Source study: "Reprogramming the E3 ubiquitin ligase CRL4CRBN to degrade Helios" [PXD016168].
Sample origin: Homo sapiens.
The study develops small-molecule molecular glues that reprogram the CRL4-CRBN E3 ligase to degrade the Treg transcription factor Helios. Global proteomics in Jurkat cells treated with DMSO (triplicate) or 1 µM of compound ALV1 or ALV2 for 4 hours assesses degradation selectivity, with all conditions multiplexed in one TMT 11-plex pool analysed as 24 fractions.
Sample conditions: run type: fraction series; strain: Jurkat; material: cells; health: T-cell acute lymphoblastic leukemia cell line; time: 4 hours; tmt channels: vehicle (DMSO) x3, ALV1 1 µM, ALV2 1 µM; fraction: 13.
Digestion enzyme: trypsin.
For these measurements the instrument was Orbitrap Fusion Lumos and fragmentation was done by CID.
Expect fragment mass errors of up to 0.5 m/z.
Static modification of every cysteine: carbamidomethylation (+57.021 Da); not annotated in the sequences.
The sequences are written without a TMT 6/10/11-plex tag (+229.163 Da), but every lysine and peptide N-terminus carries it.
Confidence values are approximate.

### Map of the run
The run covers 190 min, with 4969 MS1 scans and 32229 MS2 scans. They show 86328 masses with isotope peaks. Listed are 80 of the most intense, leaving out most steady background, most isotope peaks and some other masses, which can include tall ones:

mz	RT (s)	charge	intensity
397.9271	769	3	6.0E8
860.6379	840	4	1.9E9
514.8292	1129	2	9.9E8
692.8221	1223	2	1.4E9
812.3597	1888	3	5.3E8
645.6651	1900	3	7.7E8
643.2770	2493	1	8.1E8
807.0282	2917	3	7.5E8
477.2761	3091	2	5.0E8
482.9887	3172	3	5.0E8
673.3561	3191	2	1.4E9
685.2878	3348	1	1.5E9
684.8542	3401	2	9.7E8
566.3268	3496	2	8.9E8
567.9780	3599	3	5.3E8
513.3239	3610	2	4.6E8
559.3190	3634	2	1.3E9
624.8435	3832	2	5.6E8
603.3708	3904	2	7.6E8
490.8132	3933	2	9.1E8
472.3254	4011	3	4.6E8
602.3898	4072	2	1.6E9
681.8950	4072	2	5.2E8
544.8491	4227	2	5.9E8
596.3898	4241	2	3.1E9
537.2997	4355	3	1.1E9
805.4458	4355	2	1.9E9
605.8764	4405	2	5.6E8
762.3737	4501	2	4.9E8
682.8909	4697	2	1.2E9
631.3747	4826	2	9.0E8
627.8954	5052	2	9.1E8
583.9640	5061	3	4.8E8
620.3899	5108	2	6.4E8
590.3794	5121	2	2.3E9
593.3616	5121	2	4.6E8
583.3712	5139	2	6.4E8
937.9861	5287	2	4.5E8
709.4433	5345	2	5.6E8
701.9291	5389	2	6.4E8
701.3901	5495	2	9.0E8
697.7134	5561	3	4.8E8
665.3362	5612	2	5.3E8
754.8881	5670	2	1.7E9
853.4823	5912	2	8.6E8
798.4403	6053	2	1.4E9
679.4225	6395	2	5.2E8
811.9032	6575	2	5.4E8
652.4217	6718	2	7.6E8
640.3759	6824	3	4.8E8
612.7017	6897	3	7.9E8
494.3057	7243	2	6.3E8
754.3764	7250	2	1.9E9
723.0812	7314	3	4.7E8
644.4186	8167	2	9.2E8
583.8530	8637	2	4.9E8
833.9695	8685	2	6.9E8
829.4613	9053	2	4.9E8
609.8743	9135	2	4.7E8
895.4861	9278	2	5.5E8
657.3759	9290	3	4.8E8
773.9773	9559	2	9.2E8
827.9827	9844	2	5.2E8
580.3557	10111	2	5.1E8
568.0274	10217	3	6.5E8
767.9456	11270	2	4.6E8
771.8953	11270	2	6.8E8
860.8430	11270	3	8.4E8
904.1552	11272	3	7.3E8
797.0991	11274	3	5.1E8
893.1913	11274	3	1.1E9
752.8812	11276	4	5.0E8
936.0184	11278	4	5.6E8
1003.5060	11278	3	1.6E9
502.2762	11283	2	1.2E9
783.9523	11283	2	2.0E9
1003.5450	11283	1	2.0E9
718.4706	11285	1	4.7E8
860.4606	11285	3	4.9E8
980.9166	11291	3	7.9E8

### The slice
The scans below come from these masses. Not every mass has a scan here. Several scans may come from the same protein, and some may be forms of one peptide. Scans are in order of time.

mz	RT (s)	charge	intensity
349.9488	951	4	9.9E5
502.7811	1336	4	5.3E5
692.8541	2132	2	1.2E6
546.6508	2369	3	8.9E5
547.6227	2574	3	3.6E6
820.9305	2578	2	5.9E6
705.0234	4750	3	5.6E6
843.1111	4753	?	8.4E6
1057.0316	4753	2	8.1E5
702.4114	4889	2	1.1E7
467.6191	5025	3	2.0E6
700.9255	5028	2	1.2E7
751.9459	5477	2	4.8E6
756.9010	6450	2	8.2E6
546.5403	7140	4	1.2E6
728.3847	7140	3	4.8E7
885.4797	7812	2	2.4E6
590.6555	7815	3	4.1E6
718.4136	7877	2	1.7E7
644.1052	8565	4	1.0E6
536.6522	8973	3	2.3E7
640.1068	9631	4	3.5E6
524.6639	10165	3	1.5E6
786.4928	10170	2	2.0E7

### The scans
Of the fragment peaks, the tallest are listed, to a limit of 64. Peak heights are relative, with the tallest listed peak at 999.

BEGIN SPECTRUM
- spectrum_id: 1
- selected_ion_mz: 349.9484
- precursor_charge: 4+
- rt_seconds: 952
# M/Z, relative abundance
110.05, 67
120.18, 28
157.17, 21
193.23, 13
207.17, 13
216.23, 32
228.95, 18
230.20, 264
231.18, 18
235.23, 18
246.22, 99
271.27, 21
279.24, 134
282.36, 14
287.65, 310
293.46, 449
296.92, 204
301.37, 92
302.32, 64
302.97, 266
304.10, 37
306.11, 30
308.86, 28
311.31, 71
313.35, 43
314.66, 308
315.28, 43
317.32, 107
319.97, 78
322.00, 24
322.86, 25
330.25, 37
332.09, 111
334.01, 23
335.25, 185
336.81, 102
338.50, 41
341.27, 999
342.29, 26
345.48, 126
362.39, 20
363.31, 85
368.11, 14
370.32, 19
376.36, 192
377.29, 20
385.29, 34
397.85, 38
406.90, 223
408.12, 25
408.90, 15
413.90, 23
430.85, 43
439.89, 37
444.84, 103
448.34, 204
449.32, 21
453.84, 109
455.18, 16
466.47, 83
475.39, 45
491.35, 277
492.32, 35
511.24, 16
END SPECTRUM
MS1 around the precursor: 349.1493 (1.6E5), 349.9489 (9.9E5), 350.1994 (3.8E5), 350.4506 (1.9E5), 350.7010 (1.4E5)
Peak labels:
y(1)	376.36
y(2)	491.35
y(2)++	246.22
y(3)++	314.66
y(4)++	363.31
y(5)++	406.90
y(6)++	475.39
b(1)	301.37
b(2)	448.34
b(3)++	293.46
b(4)++	336.81
b(6)++	453.84
b(7)+++	341.27
b(6)-H2O++	444.84
Imm-H	110.05
Imm-F	120.18
y(1) M+1	377.29
b(2) M+1	449.32
y(2) M+1	492.32
Best hit: AFHSPHDK [near certain, 99%]
From: Protein THEMIS (THEMIS, Q8N1K5)

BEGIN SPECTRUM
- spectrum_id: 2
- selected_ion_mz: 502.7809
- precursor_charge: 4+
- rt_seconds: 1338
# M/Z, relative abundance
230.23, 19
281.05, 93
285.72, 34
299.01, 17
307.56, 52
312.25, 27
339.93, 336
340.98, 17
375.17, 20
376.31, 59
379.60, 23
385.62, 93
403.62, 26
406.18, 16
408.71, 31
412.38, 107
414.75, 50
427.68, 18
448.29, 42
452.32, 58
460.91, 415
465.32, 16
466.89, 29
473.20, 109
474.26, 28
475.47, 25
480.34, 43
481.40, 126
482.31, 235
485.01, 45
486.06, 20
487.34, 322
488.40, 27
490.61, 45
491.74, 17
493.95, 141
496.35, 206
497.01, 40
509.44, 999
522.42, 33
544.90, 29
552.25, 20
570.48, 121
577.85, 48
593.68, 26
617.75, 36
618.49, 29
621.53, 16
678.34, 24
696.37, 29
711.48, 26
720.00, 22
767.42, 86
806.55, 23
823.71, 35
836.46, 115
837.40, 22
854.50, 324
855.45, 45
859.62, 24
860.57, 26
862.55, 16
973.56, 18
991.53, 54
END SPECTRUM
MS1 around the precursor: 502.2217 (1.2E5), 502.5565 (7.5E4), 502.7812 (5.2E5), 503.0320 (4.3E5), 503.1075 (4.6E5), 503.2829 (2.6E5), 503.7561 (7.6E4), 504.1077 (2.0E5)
Peak labels:
y(1)	376.31
y(2)	473.20
y(3)	570.48
y(3)++	285.72
y(5)	823.71
y(5)++	412.38
y(6)++	460.91
y(7)++	509.44
y(7)+++	339.93
y(8)++	577.85
y(8)+++	385.62
b(2)	522.42
b(4)	696.37
b(5)	767.42
b(6)	854.50
b(7)	991.53
b(11)++	720.00
y(5)-NH3	806.55
b(4)-H2O	678.34
b(6)-H2O	836.46
b(7)-H2O++	487.34
b(7)++ or y(12)+++	496.35
y(2) M+1	474.26
b(6)-H2O M+1	837.40
b(6) M+1	855.45
Best hit: YESSASHPPPRPPK [near certain, 99%]
From: Protein THEMIS (THEMIS, Q8N1K5)

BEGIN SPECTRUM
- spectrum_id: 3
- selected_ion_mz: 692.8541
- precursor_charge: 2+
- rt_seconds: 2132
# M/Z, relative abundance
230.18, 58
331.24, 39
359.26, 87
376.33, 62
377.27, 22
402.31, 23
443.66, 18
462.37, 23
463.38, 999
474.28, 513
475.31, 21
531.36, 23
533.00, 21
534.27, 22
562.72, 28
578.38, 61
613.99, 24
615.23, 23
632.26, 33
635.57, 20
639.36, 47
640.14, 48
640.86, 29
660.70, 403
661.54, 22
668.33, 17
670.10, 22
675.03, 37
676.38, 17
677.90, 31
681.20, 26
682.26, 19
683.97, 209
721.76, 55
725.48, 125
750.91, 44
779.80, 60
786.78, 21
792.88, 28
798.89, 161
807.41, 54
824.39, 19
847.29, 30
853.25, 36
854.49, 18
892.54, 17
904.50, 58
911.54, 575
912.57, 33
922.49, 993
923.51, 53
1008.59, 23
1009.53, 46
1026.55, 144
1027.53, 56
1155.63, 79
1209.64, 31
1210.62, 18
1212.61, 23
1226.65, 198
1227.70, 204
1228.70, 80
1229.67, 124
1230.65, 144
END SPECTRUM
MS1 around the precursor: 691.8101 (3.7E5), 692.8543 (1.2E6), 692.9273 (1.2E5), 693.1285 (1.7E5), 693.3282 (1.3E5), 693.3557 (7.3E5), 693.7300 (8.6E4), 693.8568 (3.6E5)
Peak labels:
y(1)	376.33
y(2)	463.38
y(3)	578.38
y(4)	725.48
y(6)	911.54
y(7)	1026.55
b(1)	359.26
b(2)	474.28
b(3)	531.36
b(5)	807.41
b(6)	922.49
y(7)-H2O	1008.59
b(6)-H2O	904.50
a(1)	331.24
parent-H2O++	683.97
y(1) M+1	377.27
b(2) M+1	475.31
y(6) M+1	912.57
b(6) M+1	923.51
y(7) M+1	1027.53
Best hit: EDGEFDSK [near certain, 99%]
From: BRCA1-associated RING domain protein 1 (BARD1, Q99728)

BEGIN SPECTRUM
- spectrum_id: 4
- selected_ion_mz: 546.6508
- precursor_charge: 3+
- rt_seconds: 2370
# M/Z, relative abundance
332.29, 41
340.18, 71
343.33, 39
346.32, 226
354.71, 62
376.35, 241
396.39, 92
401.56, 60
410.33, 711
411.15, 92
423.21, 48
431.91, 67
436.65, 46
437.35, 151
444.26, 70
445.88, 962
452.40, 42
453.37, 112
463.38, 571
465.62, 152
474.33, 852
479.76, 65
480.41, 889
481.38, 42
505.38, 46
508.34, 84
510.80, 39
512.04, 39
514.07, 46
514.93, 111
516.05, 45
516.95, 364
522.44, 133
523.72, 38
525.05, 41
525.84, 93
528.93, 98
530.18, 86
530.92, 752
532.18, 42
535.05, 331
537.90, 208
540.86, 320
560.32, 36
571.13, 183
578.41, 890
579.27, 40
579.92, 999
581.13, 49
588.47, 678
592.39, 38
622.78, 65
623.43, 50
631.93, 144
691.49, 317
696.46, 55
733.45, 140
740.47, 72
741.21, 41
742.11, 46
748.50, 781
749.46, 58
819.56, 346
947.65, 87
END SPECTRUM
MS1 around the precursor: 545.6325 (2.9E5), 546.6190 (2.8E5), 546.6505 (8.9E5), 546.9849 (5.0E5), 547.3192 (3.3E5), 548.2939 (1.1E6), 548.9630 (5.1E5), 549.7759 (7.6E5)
Peak labels:
y(1)	376.35
y(2)	463.38
y(3)	578.41
y(5)	748.50
y(9)++	579.92
b(1)	343.33
b(2)	480.41
b(6)++	445.88
b(8)++	530.92
b(9)++	588.47
b(10)++	631.93
y(9)-H2O++	571.13
a(2)	452.40
b(4)++ or y(4)++	346.32
y(6)++ or b(5)++	410.33
y(7)++ or b(7)++	474.33
y(4) or b(4)	691.49
y(6) or b(5)	819.56
y(7) or b(7)	947.65
parent-H2O+++	540.86
b(2) M+1	481.38
y(3) M+1	579.27
y(5) M+1	749.46
Best hit: LHPNQAGLDSK [near certain, 99%]
From: Protein THEMIS (THEMIS, Q8N1K5)

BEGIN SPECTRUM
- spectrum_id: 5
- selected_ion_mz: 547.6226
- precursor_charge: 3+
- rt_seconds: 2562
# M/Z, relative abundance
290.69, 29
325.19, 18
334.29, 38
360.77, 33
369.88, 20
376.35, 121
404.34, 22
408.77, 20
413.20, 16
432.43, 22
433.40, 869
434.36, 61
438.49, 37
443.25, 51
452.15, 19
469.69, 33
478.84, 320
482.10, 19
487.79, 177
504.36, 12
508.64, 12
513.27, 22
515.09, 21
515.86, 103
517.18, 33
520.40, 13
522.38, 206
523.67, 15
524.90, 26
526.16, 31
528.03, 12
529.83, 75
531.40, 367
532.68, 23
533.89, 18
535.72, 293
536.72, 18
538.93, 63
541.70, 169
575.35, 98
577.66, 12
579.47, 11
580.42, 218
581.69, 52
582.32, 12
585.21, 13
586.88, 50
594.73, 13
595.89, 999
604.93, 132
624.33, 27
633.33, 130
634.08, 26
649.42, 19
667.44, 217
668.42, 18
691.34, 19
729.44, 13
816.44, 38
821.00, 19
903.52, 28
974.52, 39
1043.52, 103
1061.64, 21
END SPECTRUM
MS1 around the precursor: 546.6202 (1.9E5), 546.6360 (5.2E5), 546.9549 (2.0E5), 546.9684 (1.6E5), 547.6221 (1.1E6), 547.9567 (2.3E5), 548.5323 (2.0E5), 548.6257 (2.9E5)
Peak labels:
y(1)	376.35
y(2)	433.40
y(3)	580.42
y(3)++	290.69
y(4)	667.44
y(4)++	334.29
b(3)	575.35
b(6)	816.44
b(7)	903.52
b(8)	974.52
b(8)++	487.79
b(9)	1061.64
b(9)++	531.40
b(10)++	604.93
y(6)-H2O++	404.34
y(9)-H2O++	524.90
b(7)-H2O++	443.25
b(8)-H2O++	478.84
b(9)-H2O	1043.52
b(9)-H2O++	522.38
b(10)-H2O++	595.89
b(11)-H2O++	624.33
parent-H2O+++	541.70
y(2) M+1	434.36
y(4) M+1	668.42
Best hit: ESEPGSSASFGK [near certain, 99%]
From: mRNA-capping enzyme (RNGTT, O60942)

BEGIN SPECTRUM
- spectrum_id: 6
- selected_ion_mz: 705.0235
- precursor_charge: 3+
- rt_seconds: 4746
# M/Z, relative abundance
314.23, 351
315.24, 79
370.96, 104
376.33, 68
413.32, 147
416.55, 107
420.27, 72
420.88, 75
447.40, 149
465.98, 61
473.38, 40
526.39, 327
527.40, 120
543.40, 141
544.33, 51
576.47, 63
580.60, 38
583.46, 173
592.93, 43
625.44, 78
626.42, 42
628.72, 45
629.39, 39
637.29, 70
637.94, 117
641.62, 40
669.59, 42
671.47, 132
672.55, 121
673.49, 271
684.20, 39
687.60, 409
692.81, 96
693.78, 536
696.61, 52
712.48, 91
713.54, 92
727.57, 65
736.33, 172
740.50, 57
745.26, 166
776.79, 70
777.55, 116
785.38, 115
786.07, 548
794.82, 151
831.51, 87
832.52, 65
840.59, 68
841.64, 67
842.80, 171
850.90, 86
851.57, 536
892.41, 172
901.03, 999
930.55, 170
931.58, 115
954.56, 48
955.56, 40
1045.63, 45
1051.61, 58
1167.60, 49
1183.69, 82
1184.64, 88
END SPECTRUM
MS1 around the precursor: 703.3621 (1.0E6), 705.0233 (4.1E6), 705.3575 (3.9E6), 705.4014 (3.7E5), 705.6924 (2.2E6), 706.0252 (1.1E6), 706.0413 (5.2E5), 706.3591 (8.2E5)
Peak labels:
y(3)	314.23
y(4)	413.32
y(5)	526.39
y(6)	625.44
y(7)	712.48
y(8)	840.59
y(8)++	420.88
y(9)	954.56
y(11)	1183.69
y(14)++	786.07
y(15)++	842.80
b(3)	543.40
b(4)	671.47
b(5)	831.51
b(6)	930.55
b(7)	1045.63
b(8)++	580.60
b(9)++	637.29
b(11)++	745.26
b(12)++	794.82
b(13)++	850.90
y(10)-NH3	1051.61
y(11)-H2O++	583.46
y(5) M+1	527.40
b(3) M+1	544.33
y(6) M+1	626.42
b(6) M+1	931.58
Best hit: EAIQCVDNNQSVLVSAH [near certain, 99%]
From: Exosome RNA helicase MTR4 (MTREX, P42285)

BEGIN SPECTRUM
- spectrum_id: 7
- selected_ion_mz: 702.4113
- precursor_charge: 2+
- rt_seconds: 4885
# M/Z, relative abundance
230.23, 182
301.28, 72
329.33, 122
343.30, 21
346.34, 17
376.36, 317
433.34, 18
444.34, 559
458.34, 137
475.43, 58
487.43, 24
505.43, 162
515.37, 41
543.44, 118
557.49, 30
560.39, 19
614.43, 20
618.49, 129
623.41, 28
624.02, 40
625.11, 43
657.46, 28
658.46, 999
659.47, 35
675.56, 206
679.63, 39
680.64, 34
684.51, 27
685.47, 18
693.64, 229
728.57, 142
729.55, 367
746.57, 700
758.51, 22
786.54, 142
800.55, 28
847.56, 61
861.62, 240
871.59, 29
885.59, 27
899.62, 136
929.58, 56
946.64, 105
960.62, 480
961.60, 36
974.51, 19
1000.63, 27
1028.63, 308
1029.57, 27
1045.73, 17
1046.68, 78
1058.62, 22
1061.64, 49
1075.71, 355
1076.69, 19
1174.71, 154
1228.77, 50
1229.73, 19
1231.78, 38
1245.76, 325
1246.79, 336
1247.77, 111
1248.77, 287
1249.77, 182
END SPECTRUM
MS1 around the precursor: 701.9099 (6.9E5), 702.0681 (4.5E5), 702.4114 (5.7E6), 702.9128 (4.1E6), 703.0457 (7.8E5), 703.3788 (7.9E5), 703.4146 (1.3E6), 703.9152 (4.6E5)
Peak labels:
y(1)	376.36
y(2)	505.43
y(3)	618.49
y(4)	746.57
y(5)	861.62
y(6)	960.62
y(7)	1075.71
b(1)	329.33
b(2)	444.34
b(3)	543.44
b(4)	658.46
b(5)	786.54
b(6)	899.62
b(7)	1028.63
y(2)-H2O	487.43
y(4)-H2O	728.57
y(4)-NH3	729.55
y(7)-NH3	1058.62
a(1)	301.28
a(3)	515.37
a(5)	758.51
a(6)	871.59
a(7)	1000.63
parent-H2O++	693.64
b(4) M+1	659.47
y(6) M+1	961.60
b(7) M+1	1029.57
y(7) M+1	1076.69
Best hit: VDVDQLEK [near certain, 99%]
From: Centromere protein X (CENPX, A8MT69)

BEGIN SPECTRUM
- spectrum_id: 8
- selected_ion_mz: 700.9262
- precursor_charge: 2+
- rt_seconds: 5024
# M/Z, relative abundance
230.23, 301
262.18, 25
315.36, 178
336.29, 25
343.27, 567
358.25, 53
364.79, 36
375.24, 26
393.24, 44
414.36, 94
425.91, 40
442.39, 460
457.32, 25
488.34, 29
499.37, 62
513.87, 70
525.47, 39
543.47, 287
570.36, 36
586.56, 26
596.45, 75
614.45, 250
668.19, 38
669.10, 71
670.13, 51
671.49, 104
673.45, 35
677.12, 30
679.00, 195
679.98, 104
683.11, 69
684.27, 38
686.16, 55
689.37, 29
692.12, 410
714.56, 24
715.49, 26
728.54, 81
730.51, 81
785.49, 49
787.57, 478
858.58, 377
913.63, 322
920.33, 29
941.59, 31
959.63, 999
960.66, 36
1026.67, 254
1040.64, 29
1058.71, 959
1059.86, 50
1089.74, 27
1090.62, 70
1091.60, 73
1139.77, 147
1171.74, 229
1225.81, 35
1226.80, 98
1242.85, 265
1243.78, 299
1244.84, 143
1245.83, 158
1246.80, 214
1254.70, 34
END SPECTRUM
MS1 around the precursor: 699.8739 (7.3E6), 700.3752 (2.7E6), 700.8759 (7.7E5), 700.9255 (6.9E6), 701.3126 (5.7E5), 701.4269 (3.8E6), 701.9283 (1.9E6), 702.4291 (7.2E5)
Peak labels:
y(2)	262.18
y(3)	375.24
y(4)	488.34
y(6)	673.45
y(7)	730.51
y(8)	787.57
y(9)	858.58
y(10)	959.63
y(11)	1058.71
b(1)	343.27
b(2)	442.39
b(3)	543.47
b(4)	614.45
b(5)	671.49
b(6)	728.54
b(7)	785.49
b(8)	913.63
b(9)	1026.67
b(10)	1139.77
b(11)	1226.80
y(3)-NH3	358.25
y(10)-H2O	941.59
y(11)-H2O	1040.64
b(3)-H2O	525.47
b(4)-H2O	596.45
a(1)	315.36
a(2)	414.36
a(4)	586.56
parent-H2O++	692.12
y(10) M+1	960.66
y(11) M+1	1059.86
Best hit: LVTAGGGQILSR [near certain, 99%]
From: BRCA1-associated RING domain protein 1 (BARD1, Q99728)

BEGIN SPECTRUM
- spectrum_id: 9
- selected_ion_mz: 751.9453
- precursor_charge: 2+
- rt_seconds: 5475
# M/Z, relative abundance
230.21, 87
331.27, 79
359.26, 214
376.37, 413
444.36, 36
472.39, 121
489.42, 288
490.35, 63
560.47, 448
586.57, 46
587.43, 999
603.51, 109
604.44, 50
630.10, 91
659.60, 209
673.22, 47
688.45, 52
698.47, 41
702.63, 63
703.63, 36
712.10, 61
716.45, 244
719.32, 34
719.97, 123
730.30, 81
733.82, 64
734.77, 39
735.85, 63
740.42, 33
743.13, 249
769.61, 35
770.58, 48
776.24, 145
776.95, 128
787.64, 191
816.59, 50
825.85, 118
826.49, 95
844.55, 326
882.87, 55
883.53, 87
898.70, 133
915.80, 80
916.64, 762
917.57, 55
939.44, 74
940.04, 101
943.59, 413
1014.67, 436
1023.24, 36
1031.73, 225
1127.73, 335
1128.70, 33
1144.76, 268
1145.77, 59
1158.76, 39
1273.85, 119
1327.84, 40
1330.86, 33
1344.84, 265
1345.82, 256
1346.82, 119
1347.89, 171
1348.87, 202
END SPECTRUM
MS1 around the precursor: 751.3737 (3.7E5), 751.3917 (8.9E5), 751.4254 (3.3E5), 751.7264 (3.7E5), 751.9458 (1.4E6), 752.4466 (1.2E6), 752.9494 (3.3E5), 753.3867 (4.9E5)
Peak labels:
y(1)	376.37
y(2)	489.42
y(3)	560.47
y(4)	659.60
y(5)	787.64
y(6)	916.64
y(7)	1031.73
y(8)	1144.76
b(1)	359.26
b(2)	472.39
b(3)	587.43
b(4)	716.45
b(5)	844.55
b(6)	943.59
b(7)	1014.67
b(8)	1127.73
y(5)-H2O	769.61
y(5)-NH3	770.58
y(6)-H2O	898.70
b(4)-H2O	698.47
b(5)-H2O	826.49
a(1)	331.27
a(2)	444.36
a(4)	688.45
a(5)	816.59
parent-H2O++	743.13
y(2) M+1	490.35
y(6) M+1	917.57
b(8) M+1	1128.70
y(8) M+1	1145.77
Best hit: ELDEQVALK [near certain, 99%]
From: Coiled-coil domain-containing protein 66 (CCDC66, A2RUB6)

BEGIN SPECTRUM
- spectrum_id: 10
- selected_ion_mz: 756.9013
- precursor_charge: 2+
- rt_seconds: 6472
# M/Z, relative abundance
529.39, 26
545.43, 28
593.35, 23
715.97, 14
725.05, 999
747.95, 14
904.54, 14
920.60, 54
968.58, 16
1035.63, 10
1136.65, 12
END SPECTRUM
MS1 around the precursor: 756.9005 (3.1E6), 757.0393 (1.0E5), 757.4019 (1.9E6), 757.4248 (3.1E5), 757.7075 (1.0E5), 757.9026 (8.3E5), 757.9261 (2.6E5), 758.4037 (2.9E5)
Peak labels:
y(5)	545.43
y(8)	920.60
y(9)	1035.63
y(10)	1136.65
b(3)	593.35
b(6)	968.58
Best hit: M(ox)TDVFEGSIIR [very likely, 90%]
From: Exosome RNA helicase MTR4 (MTREX, P42285)

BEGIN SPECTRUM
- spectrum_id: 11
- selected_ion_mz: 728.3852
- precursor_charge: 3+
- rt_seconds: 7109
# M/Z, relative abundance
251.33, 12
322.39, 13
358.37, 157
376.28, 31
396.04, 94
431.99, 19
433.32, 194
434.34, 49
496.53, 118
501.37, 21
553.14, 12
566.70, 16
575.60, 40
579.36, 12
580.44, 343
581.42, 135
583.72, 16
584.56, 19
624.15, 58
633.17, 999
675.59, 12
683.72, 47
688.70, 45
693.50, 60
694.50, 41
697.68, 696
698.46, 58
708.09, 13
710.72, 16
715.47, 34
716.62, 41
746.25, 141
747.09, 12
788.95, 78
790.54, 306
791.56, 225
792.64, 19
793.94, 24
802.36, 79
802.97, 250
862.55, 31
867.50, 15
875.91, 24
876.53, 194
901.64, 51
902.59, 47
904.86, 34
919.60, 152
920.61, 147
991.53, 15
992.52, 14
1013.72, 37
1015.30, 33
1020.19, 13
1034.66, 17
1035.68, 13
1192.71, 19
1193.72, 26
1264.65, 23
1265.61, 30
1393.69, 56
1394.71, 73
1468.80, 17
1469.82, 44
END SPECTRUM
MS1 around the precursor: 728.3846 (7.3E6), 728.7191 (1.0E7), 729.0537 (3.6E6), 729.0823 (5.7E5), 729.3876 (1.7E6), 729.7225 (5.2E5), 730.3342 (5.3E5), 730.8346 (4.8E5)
Peak labels:
y(1)	376.28
y(2)	433.32
y(3)	580.44
y(4)	693.50
y(5)	790.54
y(5)++	396.04
y(6)	919.60
y(7)	1034.66
y(9)	1192.71
y(11)	1468.80
b(2)	501.37
b(4)	715.47
b(5)	862.55
b(6)	991.53
b(6)++	496.53
b(8)++	575.60
b(9)	1264.65
b(9)++	633.17
b(10)	1393.69
b(10)++	697.68
b(11)++	746.25
b(12)++	802.36
b(13)++	875.91
y(6)-H2O	901.64
y(2) M+1	434.34
y(3) M+1	581.42
y(7) M+1	1035.68
Best hit: RDVDFEGTDEPIFGK [near certain, 99%]
From: Exosome RNA helicase MTR4 (MTREX, P42285)

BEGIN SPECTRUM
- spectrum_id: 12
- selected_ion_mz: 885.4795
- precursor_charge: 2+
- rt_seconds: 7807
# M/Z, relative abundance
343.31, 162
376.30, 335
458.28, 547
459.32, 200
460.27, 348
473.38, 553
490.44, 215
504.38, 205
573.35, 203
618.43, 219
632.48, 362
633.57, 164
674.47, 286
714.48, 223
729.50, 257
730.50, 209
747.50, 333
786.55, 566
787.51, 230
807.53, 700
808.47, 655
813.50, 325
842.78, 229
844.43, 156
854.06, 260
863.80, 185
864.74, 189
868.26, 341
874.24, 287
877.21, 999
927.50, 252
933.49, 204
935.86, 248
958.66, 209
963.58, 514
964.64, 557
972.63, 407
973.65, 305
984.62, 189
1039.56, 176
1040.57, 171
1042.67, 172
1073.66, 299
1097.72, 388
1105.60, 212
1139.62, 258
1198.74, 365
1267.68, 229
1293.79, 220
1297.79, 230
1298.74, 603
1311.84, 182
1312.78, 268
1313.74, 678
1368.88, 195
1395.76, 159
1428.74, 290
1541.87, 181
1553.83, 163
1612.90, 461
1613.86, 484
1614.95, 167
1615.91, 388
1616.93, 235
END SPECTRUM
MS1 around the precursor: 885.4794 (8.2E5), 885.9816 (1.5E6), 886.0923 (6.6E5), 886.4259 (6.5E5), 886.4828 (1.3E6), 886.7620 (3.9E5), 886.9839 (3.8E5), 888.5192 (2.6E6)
Peak labels:
y(1)	376.30
y(2)	504.38
y(3)	632.48
y(6)	963.58
y(9)	1312.78
b(1)	343.31
b(2)	458.28
b(5)	807.53
b(7)	1039.56
b(4)-H2O	674.47
y(4)-NH3 or y(10)++	714.48
b(2) M+1	459.32
y(3) M+1	633.57
Best hit: LDFSDTMVQQK [near certain, 99%]
From: Serine/threonine-protein kinase N2 (PKN2, Q16513)

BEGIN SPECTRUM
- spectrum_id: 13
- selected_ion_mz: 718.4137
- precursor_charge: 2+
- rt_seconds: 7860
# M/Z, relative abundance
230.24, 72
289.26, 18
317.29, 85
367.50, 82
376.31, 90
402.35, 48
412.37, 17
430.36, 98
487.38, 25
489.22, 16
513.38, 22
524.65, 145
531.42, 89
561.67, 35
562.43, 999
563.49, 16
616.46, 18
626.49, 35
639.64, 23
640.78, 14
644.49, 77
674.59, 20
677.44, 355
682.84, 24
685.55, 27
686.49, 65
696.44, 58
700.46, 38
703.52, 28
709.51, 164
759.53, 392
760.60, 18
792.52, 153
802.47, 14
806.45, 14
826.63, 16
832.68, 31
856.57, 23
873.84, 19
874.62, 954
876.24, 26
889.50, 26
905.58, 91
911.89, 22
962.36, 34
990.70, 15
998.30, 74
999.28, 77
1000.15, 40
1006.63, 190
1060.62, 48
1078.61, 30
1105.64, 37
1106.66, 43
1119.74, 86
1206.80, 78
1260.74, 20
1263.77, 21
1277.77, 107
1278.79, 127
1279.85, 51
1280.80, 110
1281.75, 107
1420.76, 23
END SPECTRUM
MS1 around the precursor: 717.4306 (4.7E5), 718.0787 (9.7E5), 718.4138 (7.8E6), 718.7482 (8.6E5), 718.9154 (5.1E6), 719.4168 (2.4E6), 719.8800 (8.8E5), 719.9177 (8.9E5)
Peak labels:
y(1)	376.31
y(2)	562.43
y(3)	677.44
y(4)	792.52
y(5)	905.58
y(7)	1105.64
b(3)	531.42
b(4)	644.49
b(5)	759.53
b(6)	874.62
b(7)	1060.62
b(3)-H2O	513.38
b(4)-H2O	626.49
b(6)-H2O	856.57
parent-H2O++	709.51
y(2) M+1	563.49
b(5) M+1	760.60
Best hit: TISLDDWK [toss-up, 50%]; alternatively TILSDDWK [long shot, 15%]
The order of two neighbouring residues is in doubt.

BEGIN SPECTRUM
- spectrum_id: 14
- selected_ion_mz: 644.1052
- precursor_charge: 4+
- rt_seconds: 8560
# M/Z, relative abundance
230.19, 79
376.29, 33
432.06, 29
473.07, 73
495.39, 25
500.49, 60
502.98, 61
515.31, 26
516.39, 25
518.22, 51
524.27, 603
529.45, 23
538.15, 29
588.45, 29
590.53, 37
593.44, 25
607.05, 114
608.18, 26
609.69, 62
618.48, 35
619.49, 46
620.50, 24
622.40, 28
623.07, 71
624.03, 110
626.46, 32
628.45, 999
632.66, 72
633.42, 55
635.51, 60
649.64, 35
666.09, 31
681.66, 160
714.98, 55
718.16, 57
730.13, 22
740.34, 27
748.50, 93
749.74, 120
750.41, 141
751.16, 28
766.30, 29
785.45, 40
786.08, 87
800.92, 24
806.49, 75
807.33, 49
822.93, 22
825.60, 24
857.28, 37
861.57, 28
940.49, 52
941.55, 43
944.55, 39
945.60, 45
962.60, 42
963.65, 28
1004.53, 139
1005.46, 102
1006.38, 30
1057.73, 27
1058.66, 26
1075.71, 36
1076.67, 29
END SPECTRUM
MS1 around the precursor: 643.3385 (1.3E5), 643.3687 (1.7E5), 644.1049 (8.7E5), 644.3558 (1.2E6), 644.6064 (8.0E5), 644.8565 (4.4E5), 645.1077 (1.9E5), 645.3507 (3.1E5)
Peak labels:
y(8)	1004.53
y(8)++	502.98
y(9)++	681.66
y(10)++	749.74
y(12)++	857.28
b(3)	619.49
b(4)	748.50
b(5)	861.57
b(6)	962.60
b(7)	1075.71
b(8)++	607.05
b(9)+++	524.27
b(3) M+1	620.50
b(6) M+1	963.65
y(8) M+1	1005.46
b(7) M+1	1076.67
Best hit: IFEELTLHKPTQVM(ox)PCR [near certain, 99%]
From: Kelch-like ECH-associated protein 1 (KEAP1, Q14145)

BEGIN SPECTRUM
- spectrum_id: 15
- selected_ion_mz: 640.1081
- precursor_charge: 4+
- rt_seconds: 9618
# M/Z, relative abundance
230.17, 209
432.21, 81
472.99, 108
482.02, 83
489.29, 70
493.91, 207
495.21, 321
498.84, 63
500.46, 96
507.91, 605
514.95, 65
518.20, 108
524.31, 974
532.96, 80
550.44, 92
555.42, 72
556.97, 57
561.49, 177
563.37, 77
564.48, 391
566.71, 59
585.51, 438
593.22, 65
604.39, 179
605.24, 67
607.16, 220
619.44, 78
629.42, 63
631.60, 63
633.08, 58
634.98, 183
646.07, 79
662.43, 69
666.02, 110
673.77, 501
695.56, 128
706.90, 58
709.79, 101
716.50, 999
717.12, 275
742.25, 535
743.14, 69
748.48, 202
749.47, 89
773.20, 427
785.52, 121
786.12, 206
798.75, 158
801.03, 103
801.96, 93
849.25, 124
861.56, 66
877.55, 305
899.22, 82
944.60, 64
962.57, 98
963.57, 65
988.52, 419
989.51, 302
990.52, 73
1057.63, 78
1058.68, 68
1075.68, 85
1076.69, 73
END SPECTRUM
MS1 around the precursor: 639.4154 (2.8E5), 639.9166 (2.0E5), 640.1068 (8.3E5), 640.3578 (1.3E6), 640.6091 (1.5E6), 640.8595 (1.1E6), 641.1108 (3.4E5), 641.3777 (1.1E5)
Against scan 14, the neutral mass is about 15.99 Da lighter. Recurring here: that scan's b(3), b(4), b(5), b(6), b(7), b(8)++ and b(9)+++. Moved by the same mass, divided by the ion's charge: scan 14's y(8) to 988.52, y(9)++ to 673.77, y(12)++ to 849.25.
Peak labels:
y(3)	432.21
y(4)	563.37
y(5)	662.43
y(8)	988.52
y(9)++	673.77
y(10)++	742.25
y(11)++	798.75
y(11)+++	532.96
y(12)++	849.25
y(13)+++	604.39
b(3)	619.44
b(4)	748.48
b(5)	861.56
b(6)	962.57
b(6)++	482.02
b(7)	1075.68
b(8)++	607.16
b(9)++	785.52
b(9)+++	524.31
b(13)+++	666.02
b(14)+++	709.79
b(6)-H2O	944.60
b(7)-H2O	1057.63
y(8)++ or y(10)+++	495.21
b(4) M+1	749.47
b(6) M+1	963.57
y(8) M+1	989.51
b(7) M+1	1076.69
Best hit: IFEELTLHKPTQVMPCR [near certain, 99%]
From: Kelch-like ECH-associated protein 1 (KEAP1, Q14145)

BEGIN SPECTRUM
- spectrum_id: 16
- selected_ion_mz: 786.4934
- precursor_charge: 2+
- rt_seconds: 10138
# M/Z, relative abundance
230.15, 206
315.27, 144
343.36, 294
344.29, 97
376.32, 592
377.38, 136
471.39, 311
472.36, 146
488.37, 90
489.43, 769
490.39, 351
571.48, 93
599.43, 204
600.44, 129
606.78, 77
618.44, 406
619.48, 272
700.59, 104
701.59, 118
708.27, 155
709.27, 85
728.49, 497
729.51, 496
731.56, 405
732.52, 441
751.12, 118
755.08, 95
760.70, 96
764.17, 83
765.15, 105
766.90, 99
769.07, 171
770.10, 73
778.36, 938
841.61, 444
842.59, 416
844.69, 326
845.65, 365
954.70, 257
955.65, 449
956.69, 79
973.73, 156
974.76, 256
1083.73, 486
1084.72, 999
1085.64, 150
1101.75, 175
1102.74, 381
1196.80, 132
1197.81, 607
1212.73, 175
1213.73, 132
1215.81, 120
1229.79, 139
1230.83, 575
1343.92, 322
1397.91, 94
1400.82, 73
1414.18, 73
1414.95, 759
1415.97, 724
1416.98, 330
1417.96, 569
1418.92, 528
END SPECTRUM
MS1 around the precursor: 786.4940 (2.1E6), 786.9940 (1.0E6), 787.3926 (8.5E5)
Peak labels:
y(1)	376.32
y(2)	489.43
y(3)	618.44
y(4)	731.56
y(5)	844.69
y(6)	973.73
y(7)	1101.75
y(8)	1229.79
b(1)	343.36
b(2)	471.39
b(3)	599.43
b(4)	728.49
b(5)	841.61
b(6)	954.70
b(7)	1083.73
b(8)	1196.80
y(8)-NH3	1212.73
a(1)	315.27
a(3)	571.48
parent-NH3++	778.36
y(1) M+1	377.38
y(8)-NH3 M+1	1213.73
Best hit: LQQEILELK [near certain, 99%]
From: Janus kinase and microtubule-interacting protein 1 (JAKMIP1, Q96N16)

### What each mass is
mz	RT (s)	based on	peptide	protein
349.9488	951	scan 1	AFHSPHDK	THEMIS
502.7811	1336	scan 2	YESSASHPPPRPPK	THEMIS
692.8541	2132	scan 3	EDGEFDSK	BARD1
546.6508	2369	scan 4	LHPNQAGLDSK	THEMIS
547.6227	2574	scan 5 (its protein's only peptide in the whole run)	ESEPGSSASFGK	RNGTT (rests on one peptide)
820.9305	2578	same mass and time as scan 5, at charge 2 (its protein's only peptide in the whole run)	ESEPGSSASFGK	RNGTT (rests on one peptide)
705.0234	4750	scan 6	EAIQCVDNNQSVLVSAH	MTREX
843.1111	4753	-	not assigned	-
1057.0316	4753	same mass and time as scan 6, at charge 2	EAIQCVDNNQSVLVSAH	MTREX
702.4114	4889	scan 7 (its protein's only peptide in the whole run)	VDVDQLEK	CENPX (rests on one peptide)
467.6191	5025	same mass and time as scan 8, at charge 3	LVTAGGGQILSR	BARD1
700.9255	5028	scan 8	LVTAGGGQILSR	BARD1
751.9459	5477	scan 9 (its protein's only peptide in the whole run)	ELDEQVALK	CCDC66 (rests on one peptide)
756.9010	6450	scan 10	M(ox)TDVFEGSIIR	MTREX
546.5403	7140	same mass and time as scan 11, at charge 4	RDVDFEGTDEPIFGK	MTREX
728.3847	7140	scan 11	RDVDFEGTDEPIFGK	MTREX
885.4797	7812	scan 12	LDFSDTMVQQK	PKN2
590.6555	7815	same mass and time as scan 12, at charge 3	LDFSDTMVQQK	PKN2
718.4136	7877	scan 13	TISLDDWK (only a guess)	-
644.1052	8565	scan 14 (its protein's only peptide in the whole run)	IFEELTLHKPTQVM(ox)PCR	KEAP1 (rests on one peptide)
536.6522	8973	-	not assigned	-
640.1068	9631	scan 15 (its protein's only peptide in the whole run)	IFEELTLHKPTQVMPCR	KEAP1 (rests on one peptide)
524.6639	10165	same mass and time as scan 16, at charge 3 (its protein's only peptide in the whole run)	LQQEILELK	JAKMIP1 (rests on one peptide)
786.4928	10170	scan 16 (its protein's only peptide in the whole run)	LQQEILELK	JAKMIP1 (rests on one peptide)

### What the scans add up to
- Scans 1, 2 and 4: 3 peptides of Protein THEMIS (THEMIS, Q8N1K5). These scans cover residues 372-379, 546-559 and 596-606 of its 641 residues.
- Scans 3 and 8: 2 peptides of BRCA1-associated RING domain protein 1 (BARD1, Q99728). These scans cover residues 225-232 and 694-705 of its 777 residues.
- Scans 6, 10 and 11: 3 peptides of Exosome RNA helicase MTR4 (MTREX, P42285). These scans cover residues 64-78, 146-162 and 985-995 of its 1042 residues.